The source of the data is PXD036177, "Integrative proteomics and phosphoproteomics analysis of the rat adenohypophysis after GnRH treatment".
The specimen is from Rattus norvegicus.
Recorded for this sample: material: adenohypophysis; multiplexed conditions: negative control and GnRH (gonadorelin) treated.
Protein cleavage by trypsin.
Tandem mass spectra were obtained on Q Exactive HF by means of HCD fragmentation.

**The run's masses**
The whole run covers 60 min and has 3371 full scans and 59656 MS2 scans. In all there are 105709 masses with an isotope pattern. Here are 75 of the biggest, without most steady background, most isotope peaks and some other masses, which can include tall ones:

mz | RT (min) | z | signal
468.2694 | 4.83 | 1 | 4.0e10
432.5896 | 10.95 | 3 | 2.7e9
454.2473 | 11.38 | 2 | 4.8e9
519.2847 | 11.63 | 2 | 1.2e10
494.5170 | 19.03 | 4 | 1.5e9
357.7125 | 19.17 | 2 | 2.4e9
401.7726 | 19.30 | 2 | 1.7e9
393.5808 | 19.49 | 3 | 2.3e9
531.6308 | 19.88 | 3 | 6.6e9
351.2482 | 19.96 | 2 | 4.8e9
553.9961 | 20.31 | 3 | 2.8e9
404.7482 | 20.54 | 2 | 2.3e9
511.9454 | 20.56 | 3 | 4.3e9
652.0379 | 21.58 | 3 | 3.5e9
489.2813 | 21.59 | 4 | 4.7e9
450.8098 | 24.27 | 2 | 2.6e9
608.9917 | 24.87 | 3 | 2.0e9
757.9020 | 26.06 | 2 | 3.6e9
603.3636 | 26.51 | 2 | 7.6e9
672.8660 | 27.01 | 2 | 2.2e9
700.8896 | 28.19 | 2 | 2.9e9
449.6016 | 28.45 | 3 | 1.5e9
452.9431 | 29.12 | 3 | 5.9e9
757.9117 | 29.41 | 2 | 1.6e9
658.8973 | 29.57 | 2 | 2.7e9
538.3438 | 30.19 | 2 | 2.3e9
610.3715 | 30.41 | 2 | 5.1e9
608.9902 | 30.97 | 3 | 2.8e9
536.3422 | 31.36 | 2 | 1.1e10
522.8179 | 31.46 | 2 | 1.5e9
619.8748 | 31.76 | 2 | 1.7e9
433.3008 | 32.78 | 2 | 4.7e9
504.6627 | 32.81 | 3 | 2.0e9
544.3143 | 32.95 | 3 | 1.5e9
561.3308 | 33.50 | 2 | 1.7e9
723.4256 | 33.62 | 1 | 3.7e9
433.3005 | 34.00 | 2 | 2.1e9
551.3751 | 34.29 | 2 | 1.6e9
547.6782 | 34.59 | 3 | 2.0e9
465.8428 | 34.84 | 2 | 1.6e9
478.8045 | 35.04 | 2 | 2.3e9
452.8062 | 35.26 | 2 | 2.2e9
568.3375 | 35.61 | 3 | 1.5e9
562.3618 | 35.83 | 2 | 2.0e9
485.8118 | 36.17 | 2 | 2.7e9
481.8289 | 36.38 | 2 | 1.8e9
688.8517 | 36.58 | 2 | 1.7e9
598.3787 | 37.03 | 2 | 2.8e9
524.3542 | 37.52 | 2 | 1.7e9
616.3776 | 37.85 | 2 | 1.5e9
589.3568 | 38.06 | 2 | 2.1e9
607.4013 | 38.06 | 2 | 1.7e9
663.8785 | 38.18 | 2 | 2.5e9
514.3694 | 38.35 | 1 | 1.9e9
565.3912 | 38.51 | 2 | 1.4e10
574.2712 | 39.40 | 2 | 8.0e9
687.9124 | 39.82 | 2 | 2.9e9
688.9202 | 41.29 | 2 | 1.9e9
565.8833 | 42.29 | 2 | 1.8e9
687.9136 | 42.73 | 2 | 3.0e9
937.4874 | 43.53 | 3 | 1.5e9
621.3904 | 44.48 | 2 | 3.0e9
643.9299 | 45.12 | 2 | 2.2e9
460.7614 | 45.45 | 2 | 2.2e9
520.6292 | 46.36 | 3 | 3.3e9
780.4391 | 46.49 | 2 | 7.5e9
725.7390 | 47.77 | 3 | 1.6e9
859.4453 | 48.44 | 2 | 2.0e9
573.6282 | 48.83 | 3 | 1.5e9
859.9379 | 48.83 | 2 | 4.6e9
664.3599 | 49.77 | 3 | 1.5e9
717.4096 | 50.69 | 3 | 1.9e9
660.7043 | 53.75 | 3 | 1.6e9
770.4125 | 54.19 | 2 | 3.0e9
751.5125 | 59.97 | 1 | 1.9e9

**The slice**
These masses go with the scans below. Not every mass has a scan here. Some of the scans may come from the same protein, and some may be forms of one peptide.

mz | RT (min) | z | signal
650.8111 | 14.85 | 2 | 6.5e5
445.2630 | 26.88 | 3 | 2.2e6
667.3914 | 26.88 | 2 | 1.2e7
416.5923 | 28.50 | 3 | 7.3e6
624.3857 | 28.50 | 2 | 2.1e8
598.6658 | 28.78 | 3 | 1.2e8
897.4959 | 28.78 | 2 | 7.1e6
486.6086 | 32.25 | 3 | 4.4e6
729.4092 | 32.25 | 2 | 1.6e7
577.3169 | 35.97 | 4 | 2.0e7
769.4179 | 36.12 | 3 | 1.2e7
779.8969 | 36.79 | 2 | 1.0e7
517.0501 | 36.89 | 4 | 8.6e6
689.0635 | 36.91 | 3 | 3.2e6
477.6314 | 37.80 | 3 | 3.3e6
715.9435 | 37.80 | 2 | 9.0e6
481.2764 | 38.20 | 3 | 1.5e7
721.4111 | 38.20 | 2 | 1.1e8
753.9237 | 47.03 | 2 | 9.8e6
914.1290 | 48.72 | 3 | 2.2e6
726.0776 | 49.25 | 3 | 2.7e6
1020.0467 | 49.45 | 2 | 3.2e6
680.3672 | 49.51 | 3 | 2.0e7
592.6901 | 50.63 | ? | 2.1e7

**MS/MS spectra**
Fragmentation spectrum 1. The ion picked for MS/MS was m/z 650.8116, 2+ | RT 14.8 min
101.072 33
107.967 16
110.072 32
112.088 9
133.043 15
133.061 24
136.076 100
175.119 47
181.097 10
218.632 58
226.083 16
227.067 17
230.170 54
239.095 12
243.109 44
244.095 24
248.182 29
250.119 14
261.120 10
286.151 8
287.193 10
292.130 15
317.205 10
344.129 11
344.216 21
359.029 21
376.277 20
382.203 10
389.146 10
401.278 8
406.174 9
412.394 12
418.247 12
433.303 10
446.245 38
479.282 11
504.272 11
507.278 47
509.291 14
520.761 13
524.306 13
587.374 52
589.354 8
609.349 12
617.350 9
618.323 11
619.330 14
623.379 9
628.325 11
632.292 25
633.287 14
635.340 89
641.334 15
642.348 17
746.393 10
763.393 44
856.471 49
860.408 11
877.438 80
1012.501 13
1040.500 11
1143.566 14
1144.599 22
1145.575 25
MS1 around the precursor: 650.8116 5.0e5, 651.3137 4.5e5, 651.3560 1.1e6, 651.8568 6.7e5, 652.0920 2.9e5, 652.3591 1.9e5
Candidate: [TMT6plex]-NYQQNYQN, probability 0.99
From: Y-box-binding protein 1 (Ybx1, P62961)
Peak annotations: 133.061 is y1, 261.120 is y2, 344.216 is b1, 507.278 is b2, 635.340 is b3, 763.393 is b4, 877.438 is b5, 1040.500 is b6, 243.109 is y2-H2O, 244.095 is y2-NH3, 406.174 is y3-H2O, 860.408 is b5-NH3, 479.282 is a2, 101.072 is imm. Q, 136.076 is imm. Y, 230.170 is intact tag

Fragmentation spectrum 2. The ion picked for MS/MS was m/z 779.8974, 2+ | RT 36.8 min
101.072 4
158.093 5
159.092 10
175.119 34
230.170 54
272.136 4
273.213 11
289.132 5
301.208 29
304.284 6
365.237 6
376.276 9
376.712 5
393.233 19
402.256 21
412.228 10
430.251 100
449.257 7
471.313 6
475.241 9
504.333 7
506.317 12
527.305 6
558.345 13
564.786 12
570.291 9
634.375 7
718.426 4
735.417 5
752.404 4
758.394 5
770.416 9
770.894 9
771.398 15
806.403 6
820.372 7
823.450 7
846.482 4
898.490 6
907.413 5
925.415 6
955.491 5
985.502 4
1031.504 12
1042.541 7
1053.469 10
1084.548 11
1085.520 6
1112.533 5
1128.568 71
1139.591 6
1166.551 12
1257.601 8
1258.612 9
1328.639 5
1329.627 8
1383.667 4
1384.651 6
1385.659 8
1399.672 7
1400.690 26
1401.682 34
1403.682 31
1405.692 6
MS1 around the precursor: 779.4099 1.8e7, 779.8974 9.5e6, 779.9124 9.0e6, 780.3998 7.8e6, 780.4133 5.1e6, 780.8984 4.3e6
Candidate: [TMT6plex]-YLQTYGEWNR, probability 0.99
From: WD repeat domain 11 (Wdr11, A0A8I6ACB1)
Peak annotations: 175.119 is y1, 475.241 is y3, 925.415 is y7, 1053.469 is y8, 1166.551 is y9, 393.233 is b1, 506.317 is b2, 634.375 is b3, 735.417 is b4, 898.490 is b5, 955.491 is b6, 1084.548 is b7, 1384.651 is b9, 158.093 is y1-NH3, 272.136 is y2-NH3, 907.413 is y7-H2O, 365.237 is a1, 770.894 is p-H2O++, 101.072 is imm. Q, 159.092 is imm. W, 230.170 is intact tag, 771.398 is p-H2O++ iso1, 1385.659 is b9 iso1
Probably co-isolated: [TMT6plex]-AEPPQAMNALMR [z=2] - 430.251 is b2, 527.305 is b3, 806.403 is y7, 823.450 is b6, 1031.504 is y9, 1128.568 is y10, 1257.601 is y11

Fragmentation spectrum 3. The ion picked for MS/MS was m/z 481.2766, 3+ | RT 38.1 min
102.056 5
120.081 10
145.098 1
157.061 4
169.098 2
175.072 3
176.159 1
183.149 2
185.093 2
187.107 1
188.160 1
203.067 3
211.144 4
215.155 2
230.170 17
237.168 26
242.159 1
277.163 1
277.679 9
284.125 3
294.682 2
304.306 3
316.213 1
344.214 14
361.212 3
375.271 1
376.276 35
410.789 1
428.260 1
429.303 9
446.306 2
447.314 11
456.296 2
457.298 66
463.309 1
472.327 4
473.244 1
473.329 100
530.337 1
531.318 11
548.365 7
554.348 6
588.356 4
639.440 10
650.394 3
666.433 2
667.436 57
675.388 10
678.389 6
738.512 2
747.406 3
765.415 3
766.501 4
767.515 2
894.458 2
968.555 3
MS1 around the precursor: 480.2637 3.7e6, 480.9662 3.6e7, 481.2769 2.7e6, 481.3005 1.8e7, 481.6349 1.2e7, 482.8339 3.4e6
Candidate: [TMT6plex]-MIGFSETAK[TMT6plex], probability 0.99
From: Vesicle-fusing ATPase (Nsf, Q9QUL6)
Peak annotations: 376.276 is y1, 447.314 is y2, 548.365 is y3, 361.212 is b1, 531.318 is b3, 678.389 is b4, 765.415 is b5, 894.458 is b6, 429.303 is y2-H2O, 747.406 is b5-H2O, 446.306 is a2, 650.394 is a4, 102.056 is imm. E, 120.081 is imm. F, 230.170 is intact tag

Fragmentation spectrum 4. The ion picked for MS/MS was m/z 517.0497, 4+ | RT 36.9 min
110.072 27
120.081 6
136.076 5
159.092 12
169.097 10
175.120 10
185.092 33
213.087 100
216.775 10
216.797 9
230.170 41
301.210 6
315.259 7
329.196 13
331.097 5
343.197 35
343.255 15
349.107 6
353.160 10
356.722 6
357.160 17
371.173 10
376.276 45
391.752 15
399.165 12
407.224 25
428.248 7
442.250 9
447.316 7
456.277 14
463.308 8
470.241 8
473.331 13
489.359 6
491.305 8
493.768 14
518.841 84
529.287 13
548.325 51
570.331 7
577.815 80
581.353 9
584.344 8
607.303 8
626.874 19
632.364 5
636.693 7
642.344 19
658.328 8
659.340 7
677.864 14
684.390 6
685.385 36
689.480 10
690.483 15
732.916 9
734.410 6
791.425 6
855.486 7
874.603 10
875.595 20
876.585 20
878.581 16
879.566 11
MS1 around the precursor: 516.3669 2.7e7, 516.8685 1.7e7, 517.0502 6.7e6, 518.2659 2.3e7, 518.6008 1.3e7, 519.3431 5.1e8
Candidate: [TMT6plex]-TNRPDLIDEALLRPGR, probability 0.99
From: Vesicle-fusing ATPase (Nsf, Q9QUL6)
Peak annotations: 175.120 is y1, 329.196 is y3, 391.752 is y7++, 456.277 is y8++, 570.331 is y10++, 626.874 is y11++, 684.390 is y12++, 732.916 is y13++, 407.224 is b5++, 577.815 is b8++, 642.344 is b9++, 677.864 is b10++, 734.410 is b11++, 581.353 is y5-NH3, 584.344 is b3-NH3, 230.170 is intact tag

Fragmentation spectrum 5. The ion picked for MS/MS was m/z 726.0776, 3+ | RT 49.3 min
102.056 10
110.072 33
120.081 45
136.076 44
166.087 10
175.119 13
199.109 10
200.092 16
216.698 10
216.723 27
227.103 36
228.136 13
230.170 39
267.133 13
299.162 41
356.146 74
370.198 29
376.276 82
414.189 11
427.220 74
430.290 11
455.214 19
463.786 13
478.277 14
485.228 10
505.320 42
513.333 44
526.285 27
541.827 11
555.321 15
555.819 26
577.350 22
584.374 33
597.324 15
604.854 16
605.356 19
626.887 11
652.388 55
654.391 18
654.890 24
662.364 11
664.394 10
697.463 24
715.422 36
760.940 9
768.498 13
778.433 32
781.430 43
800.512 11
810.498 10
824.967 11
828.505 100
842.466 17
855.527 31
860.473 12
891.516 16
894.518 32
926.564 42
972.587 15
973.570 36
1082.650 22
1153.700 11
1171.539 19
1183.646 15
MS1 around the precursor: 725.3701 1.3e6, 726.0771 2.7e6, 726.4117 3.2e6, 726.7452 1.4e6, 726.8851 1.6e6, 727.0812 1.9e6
Candidate: [TMT6plex]-VTPSTLPEEVIEFEK[TMT6plex], probability 0.99
From: Similar to mutated in bladder cancer 1 (Predicted) (Ccdc112, A6IWV3)
Peak annotations: 376.276 is y1, 505.320 is y2, 652.388 is y3, 781.430 is y4, 894.518 is y5, 430.290 is b2, 715.422 is b5, 828.505 is b6, 1183.646 is b9, 810.498 is b6-H2O, 800.512 is a6, 356.146 is internal PEE, 455.214 is internal PEEV, 102.056 is imm. E, 120.081 is imm. F, 230.170 is intact tag

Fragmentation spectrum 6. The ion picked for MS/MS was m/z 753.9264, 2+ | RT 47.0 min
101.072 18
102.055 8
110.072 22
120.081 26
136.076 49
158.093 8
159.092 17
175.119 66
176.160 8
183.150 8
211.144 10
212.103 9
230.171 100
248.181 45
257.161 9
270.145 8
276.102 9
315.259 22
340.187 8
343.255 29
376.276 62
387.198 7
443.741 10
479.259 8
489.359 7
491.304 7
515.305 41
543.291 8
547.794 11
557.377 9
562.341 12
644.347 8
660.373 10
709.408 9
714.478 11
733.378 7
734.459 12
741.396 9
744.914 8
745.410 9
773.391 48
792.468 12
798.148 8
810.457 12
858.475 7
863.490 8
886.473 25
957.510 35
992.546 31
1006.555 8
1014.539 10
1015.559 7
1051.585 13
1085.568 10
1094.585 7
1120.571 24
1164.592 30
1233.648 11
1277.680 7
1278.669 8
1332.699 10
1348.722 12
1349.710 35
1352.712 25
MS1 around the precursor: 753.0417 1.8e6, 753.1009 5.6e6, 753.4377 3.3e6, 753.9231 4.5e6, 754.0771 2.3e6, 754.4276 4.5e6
Candidate: [TMT6plex]-IGDEEIAYLVR, probability 0.99
From: Replication factor C subunit 4 (Rfc4, F7FPS8)
Peak annotations: 175.119 is y1, 734.459 is y6, 863.490 is y7, 992.546 is y8, 1164.592 is y10, 343.255 is b1, 515.305 is b3, 644.347 is b4, 773.391 is b5, 886.473 is b6, 957.510 is b7, 1120.571 is b8, 1233.648 is b9, 158.093 is y1-NH3, 257.161 is y2-NH3, 315.259 is a1, 858.475 is a6, 744.914 is p-H2O++, 745.410 is p-NH3++, 102.055 is imm. E, 136.076 is imm. Y, 230.171 is intact tag

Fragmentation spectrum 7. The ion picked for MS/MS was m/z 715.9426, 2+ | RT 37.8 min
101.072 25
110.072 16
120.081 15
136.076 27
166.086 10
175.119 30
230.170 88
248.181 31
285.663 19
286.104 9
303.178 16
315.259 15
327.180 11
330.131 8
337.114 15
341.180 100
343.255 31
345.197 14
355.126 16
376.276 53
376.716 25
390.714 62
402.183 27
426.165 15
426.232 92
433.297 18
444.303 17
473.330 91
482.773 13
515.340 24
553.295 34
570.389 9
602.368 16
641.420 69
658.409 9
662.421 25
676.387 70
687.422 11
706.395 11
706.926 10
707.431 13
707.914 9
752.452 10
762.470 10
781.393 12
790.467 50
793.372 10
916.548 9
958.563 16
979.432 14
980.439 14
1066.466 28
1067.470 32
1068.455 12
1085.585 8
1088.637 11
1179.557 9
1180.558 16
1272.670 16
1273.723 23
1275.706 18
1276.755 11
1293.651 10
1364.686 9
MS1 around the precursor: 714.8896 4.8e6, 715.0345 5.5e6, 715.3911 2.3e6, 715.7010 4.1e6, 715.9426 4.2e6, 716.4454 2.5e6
Candidate: [TMT6plex]-LTAFQPAPK[TMT6plex], probability 0.99
From: Pyrroline-5-carboxylate reductase (Pycr1, A0ABK0LMJ1)
Peak annotations: 376.276 is y1, 473.330 is y2, 641.420 is y4, 916.548 is y6, 1088.637 is y8, 343.255 is b1, 444.303 is b2, 515.340 is b3, 790.467 is b5, 958.563 is b7, 752.452 is y5-NH3, 315.259 is a1, 762.470 is a5, 707.431 is p-NH3++, 101.072 is imm. Q, 120.081 is imm. F, 230.170 is intact tag
Probably co-isolated: [TMT6plex]-EGHQVALLSGEMMVEQR [z=3] - 175.119 is y1, 303.178 is y2, 553.295 is b3, 793.372 is y6, 979.432 is y8, 1066.466 is y9, 1179.557 is y10

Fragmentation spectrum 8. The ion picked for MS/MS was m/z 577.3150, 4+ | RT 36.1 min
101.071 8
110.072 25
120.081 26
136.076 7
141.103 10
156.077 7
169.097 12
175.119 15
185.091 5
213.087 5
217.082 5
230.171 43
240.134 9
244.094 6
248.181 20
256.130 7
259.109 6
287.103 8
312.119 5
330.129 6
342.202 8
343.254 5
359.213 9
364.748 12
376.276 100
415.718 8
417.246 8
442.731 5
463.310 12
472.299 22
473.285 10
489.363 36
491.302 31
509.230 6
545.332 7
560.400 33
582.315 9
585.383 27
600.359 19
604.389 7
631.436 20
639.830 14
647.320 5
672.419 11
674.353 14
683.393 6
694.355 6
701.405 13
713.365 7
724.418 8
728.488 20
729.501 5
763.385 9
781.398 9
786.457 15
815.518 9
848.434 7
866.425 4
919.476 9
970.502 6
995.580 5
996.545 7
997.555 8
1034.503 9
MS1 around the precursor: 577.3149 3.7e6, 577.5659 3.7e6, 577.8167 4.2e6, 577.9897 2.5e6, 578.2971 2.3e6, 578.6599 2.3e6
Candidate: [TMT6plex]-ELQTM[Oxidation]ADQETVSPAAIK[TMT6plex], probability 0.99
From: Pyrroline-5-carboxylate reductase (Pycr1, A0ABK0LMJ1)
Peak annotations: 376.276 is y1, 489.363 is y2, 560.400 is y3, 631.436 is y4, 728.488 is y5, 364.748 is y5++, 815.518 is y6, 359.213 is b1, 472.299 is b2, 600.359 is b3, 701.405 is b4, 848.434 is b5, 919.476 is b6, 1034.503 is b7, 683.393 is b4-H2O, 970.502 is b7-CH4SO, 240.134 is internal PAA, 256.130 is internal SPA, 101.071 is imm. Q, 230.171 is intact tag

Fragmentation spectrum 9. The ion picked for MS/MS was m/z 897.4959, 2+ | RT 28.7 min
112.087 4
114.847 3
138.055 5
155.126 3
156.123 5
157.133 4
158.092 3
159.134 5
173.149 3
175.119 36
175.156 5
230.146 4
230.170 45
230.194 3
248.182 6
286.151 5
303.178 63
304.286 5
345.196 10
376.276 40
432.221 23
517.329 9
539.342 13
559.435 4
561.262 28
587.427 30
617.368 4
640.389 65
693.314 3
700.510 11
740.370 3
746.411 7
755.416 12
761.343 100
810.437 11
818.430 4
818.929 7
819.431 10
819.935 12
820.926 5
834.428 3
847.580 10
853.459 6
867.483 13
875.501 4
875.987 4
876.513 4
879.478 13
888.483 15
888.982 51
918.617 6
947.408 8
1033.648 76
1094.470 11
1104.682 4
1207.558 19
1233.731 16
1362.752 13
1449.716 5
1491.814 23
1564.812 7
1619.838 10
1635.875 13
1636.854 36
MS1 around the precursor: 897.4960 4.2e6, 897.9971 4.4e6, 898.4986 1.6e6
Candidate: [TMT6plex]-K[TMT6plex]LFADAEEEQR, probability 0.99
From: Vesicle-fusing ATPase (Nsf, Q9QUL6)
Peak annotations: 175.119 is y1, 303.178 is y2, 432.221 is y3, 561.262 is y4, 761.343 is y6, 947.408 is y8, 1094.470 is y9, 1207.558 is y10, 587.427 is b1, 700.510 is b2, 847.580 is b3, 918.617 is b4, 1033.648 is b5, 517.329 is b5++, 1104.682 is b6, 1233.731 is b7, 617.368 is b7++, 1362.752 is b8, 1491.814 is b9, 746.411 is b9++, 810.437 is b10++, 158.092 is y1-NH3, 286.151 is y2-NH3, 559.435 is a1, 888.483 is p-H2O++, 888.982 is p-NH3++, 112.087 is imm. R-NH3, 230.170 is intact tag

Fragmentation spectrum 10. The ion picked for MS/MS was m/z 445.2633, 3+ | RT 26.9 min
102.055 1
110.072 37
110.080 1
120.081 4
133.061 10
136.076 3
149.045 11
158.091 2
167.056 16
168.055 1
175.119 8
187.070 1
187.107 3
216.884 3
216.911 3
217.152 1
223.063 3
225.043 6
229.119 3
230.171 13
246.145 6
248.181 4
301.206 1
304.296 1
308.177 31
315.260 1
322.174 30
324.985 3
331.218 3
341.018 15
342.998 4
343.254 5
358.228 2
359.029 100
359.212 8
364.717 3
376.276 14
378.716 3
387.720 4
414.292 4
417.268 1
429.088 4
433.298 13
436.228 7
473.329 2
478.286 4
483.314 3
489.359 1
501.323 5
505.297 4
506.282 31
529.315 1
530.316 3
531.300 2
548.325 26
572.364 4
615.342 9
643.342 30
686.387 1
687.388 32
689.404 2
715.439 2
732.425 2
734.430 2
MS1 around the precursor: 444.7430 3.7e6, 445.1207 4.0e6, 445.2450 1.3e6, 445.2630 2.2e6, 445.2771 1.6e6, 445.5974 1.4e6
Candidate: [TMT6plex]-LASADVN[Deamidated]GK[TMT6plex], probability 0.99
From: WD repeat domain 11 (Wdr11, A0A8I6ACB1)
Peak annotations: 376.276 is y1, 433.298 is y2, 217.152 is y2++, 548.325 is y3, 343.254 is b1, 414.292 is b2, 501.323 is b3, 572.364 is b4, 687.388 is b5, 530.316 is y3-H2O, 531.300 is y3-NH3, 483.314 is b3-H2O, 315.260 is a1, 473.329 is a3, 230.171 is intact tag

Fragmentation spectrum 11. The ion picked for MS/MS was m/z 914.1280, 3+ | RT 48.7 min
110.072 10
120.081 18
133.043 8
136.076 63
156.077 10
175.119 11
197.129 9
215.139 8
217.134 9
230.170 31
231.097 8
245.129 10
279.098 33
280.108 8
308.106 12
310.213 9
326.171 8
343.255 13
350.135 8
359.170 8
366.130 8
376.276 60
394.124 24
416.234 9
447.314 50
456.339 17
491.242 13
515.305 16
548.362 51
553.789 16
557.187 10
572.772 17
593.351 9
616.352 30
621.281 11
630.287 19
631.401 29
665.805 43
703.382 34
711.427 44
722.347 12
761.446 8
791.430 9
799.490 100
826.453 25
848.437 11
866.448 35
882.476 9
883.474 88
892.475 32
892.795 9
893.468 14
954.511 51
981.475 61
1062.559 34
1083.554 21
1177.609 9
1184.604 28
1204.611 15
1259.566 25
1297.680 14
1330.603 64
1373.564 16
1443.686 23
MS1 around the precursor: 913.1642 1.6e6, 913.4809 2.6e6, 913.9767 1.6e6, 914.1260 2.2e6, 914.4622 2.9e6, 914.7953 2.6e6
Candidate: [TMT6plex]-ADVTSYDYDAILTEAGDYTAK[TMT6plex], probability 0.99
From: Beta-galactosidase (Glb1l2, A0A8I5Y144)
Peak annotations: 376.276 is y1, 447.314 is y2, 548.362 is y3, 711.427 is y4, 826.453 is y5, 883.474 is y6, 954.511 is y7, 1083.554 is y8, 1184.604 is y9, 1297.680 is y10, 416.234 is b2, 515.305 is b3, 616.352 is b4, 703.382 is b5, 866.448 is b6, 981.475 is b7, 1259.566 is b9, 1330.603 is b10, 1443.686 is b11, 848.437 is b6-H2O, 197.129 is internal LT-H2O, 215.139 is internal LT, 231.097 is internal TE, 279.098 is internal YD, 350.135 is internal YDA, 366.130 is internal SYD, 394.124 is internal DYD, 557.187 is internal YDYD, 136.076 is imm. Y, 230.170 is intact tag

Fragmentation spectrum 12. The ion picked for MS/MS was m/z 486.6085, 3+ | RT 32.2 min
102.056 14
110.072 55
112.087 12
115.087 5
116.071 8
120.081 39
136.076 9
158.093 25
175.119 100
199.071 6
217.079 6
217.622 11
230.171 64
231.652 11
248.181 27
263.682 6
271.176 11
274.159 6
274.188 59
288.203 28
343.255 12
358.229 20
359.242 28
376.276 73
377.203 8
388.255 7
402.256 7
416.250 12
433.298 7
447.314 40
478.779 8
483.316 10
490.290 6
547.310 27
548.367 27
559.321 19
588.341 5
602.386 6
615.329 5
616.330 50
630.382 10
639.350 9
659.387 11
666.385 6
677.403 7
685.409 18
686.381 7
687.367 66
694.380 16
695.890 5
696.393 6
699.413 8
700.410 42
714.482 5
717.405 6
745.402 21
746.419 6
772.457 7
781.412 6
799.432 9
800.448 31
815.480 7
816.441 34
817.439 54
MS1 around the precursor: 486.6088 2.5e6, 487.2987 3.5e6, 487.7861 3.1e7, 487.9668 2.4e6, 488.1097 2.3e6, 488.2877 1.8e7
Relative to scan 3, this peptide measures about 16.00 Da heavier. Recurring here: scan 3's y1, y2 and y3. Shifted by that mass: that scan's b1 to 377.203, b3 to 547.310, b4 to 694.380, b5 to 781.412.
Candidate: [TMT6plex]-M[Oxidation]IGFSETAK[TMT6plex], probability 0.99
From: Vesicle-fusing ATPase (Nsf, Q9QUL6)
Peak annotations: 376.276 is y1, 447.314 is y2, 548.367 is y3, 677.403 is y4, 377.203 is b1, 490.290 is b2, 547.310 is b3, 694.380 is b4, 781.412 is b5, 659.387 is y4-H2O, 746.419 is y5-H2O, 483.316 is b3-CH4SO, 630.382 is b4-CH4SO, 666.385 is a4, 102.056 is imm. E, 120.081 is imm. F, 230.171 is intact tag

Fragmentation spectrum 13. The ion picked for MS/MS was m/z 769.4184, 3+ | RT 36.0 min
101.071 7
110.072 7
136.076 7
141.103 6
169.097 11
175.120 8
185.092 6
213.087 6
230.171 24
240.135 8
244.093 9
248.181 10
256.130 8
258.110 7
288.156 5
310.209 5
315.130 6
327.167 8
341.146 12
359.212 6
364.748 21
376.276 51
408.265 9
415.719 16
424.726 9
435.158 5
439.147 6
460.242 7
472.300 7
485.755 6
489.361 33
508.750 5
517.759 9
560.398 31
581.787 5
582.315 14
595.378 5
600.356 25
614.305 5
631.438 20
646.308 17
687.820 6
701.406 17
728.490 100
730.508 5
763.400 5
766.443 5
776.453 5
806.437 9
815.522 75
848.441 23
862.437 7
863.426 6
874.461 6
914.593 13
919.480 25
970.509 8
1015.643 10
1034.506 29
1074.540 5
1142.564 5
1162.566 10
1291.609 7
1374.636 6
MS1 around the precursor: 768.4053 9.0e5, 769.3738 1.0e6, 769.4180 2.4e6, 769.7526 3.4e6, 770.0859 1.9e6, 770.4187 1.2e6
The same neutral mass as scan 8, in a different charge state and at about the same time. Shared peaks include that scan's b7, y1, y2, y3, y4, y5, y5++ and y6.
Candidate: [TMT6plex]-ELQTM[Oxidation]ADQETVSPAAIK[TMT6plex], probability 0.99
From: Pyrroline-5-carboxylate reductase (Pycr1, A0ABK0LMJ1)
Peak annotations: 376.276 is y1, 489.361 is y2, 560.398 is y3, 631.438 is y4, 728.490 is y5, 364.748 is y5++, 815.522 is y6, 408.265 is y6++, 914.593 is y7, 1015.643 is y8, 359.212 is b1, 472.300 is b2, 600.356 is b3, 701.406 is b4, 848.441 is b5, 919.480 is b6, 1034.506 is b7, 1162.566 is b8, 1291.609 is b9, 970.509 is b7-CH4SO, 1374.636 is b10-H2O, 141.103 is internal PA-CO, 169.097 is internal PA, 185.092 is internal SP, 240.135 is internal PAA, 244.093 is internal DQ, 256.130 is internal SPA, 258.110 is internal QE, 288.156 is internal TVS, 315.130 is internal ADQ, 327.167 is internal SPAA, 435.158 is internal TM[Oxidation]AD, 101.071 is imm. Q, 230.171 is intact tag

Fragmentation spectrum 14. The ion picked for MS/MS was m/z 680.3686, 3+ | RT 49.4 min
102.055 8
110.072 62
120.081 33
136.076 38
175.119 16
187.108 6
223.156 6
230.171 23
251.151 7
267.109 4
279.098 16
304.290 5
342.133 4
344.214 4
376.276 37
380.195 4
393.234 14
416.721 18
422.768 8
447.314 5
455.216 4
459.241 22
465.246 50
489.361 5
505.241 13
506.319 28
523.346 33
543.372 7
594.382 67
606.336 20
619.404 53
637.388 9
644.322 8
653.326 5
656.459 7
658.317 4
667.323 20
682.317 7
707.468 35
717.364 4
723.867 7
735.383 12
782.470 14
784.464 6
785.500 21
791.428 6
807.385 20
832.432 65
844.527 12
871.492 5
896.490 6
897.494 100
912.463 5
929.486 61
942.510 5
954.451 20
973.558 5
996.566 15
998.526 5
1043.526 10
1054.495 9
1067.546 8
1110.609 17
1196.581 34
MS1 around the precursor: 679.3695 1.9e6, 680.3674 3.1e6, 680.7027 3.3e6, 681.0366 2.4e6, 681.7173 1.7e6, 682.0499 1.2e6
Candidate: [TMT6plex]-YLLYDVNPPEGFNLR, probability 0.99
From: GDP-fucose protein O-fucosyltransferase 2 (Pofut2, D3ZUN5)
Peak annotations: 175.119 is y1, 606.336 is y5, 735.383 is y6, 832.432 is y7, 416.721 is y7++, 929.486 is y8, 465.246 is y8++, 1043.526 is y9, 393.234 is b1, 506.319 is b2, 619.404 is b3, 782.470 is b4, 897.494 is b5, 996.566 is b6, 1110.609 is b7, 717.364 is y6-H2O, 912.463 is y8-NH3, 279.098 is internal YD, 658.317 is internal PEGFNL, 102.055 is imm. E, 120.081 is imm. F, 136.076 is imm. Y, 230.171 is intact tag

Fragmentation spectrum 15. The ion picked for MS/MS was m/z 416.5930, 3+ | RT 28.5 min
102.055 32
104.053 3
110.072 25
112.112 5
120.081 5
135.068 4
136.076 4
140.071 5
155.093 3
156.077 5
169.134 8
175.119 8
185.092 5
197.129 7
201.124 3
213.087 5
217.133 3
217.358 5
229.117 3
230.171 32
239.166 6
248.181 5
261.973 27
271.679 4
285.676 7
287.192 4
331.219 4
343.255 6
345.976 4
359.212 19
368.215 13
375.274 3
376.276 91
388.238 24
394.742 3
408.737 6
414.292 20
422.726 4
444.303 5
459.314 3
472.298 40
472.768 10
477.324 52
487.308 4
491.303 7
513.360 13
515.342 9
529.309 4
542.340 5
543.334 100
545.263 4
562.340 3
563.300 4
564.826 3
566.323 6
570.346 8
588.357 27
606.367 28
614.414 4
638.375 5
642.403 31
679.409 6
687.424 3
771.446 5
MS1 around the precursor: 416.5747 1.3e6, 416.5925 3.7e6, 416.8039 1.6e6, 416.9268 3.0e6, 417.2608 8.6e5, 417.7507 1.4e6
Candidate: [TMT6plex]-ELAVETK[TMT6plex], probability 0.95
From: Vesicle-fusing ATPase (Nsf, Q9QUL6)
Peak annotations: 376.276 is y1, 477.324 is y2, 239.166 is y2++, 606.367 is y3, 359.212 is b1, 472.298 is b2, 543.334 is b3, 642.403 is b4, 771.446 is b5, 459.314 is y2-H2O, 588.357 is y3-H2O, 687.424 is y4-H2O, 331.219 is a1, 444.303 is a2, 515.342 is a3, 201.124 is internal VE-CO, 229.117 is internal VE, 102.055 is imm. E, 230.171 is intact tag

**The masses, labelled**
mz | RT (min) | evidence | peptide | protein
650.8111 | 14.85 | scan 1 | [TMT6plex]-NYQQNYQN | Ybx1
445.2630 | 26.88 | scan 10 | [TMT6plex]-LASADVN[Deamidated]GK[TMT6plex] | Wdr11
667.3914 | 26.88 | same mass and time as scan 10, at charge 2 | [TMT6plex]-LASADVN[Deamidated]GK[TMT6plex] | Wdr11
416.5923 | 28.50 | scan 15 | [TMT6plex]-ELAVETK[TMT6plex] | Nsf
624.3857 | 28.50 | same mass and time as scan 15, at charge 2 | [TMT6plex]-ELAVETK[TMT6plex] | Nsf
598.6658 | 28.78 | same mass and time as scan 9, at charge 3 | [TMT6plex]-K[TMT6plex]LFADAEEEQR | Nsf
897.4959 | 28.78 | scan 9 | [TMT6plex]-K[TMT6plex]LFADAEEEQR | Nsf
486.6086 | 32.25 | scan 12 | [TMT6plex]-M[Oxidation]IGFSETAK[TMT6plex] | Nsf
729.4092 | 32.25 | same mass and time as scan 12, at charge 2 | [TMT6plex]-M[Oxidation]IGFSETAK[TMT6plex] | Nsf
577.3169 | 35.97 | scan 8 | [TMT6plex]-ELQTM[Oxidation]ADQETVSPAAIK[TMT6plex] | Pycr1
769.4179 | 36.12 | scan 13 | [TMT6plex]-ELQTM[Oxidation]ADQETVSPAAIK[TMT6plex] | Pycr1
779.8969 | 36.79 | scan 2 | [TMT6plex]-YLQTYGEWNR | Wdr11
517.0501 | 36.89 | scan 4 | [TMT6plex]-TNRPDLIDEALLRPGR | Nsf
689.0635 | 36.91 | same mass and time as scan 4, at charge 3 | [TMT6plex]-TNRPDLIDEALLRPGR | Nsf
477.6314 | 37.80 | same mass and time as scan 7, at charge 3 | [TMT6plex]-LTAFQPAPK[TMT6plex] | Pycr1
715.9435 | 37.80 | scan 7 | [TMT6plex]-LTAFQPAPK[TMT6plex] | Pycr1
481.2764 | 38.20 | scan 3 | [TMT6plex]-MIGFSETAK[TMT6plex] | Nsf
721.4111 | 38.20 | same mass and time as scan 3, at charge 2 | [TMT6plex]-MIGFSETAK[TMT6plex] | Nsf
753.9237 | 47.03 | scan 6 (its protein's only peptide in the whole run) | [TMT6plex]-IGDEEIAYLVR | Rfc4 (rests on one peptide)
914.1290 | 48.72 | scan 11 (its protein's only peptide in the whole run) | [TMT6plex]-ADVTSYDYDAILTEAGDYTAK[TMT6plex] | Glb1l2 (rests on one peptide)
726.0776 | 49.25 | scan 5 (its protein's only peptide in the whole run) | [TMT6plex]-VTPSTLPEEVIEFEK[TMT6plex] | Ccdc112 (rests on one peptide)
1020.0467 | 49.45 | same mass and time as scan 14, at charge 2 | [TMT6plex]-YLLYDVNPPEGFNLR | Pofut2
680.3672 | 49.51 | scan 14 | [TMT6plex]-YLLYDVNPPEGFNLR | Pofut2
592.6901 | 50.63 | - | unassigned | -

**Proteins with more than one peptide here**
- Scans 2 and 10: 2 peptides of WD repeat domain 11 (Wdr11, A0A8I6ACB1). These scans cover residues 86-94 and 1082-1091 of its 1224 residues.
- Scans 3, 4, 9, 12 and 15: 4 peptides of Vesicle-fusing ATPase (Nsf, Q9QUL6). These scans cover residues 304-314, 373-388, 428-434 and 573-581 of its 744 residues.
- Scans 7, 8 and 13: 2 peptides of Pyrroline-5-carboxylate reductase (Pycr1, A0ABK0LMJ1). These scans cover residues 182-190 and 341-357 of its 431 residues.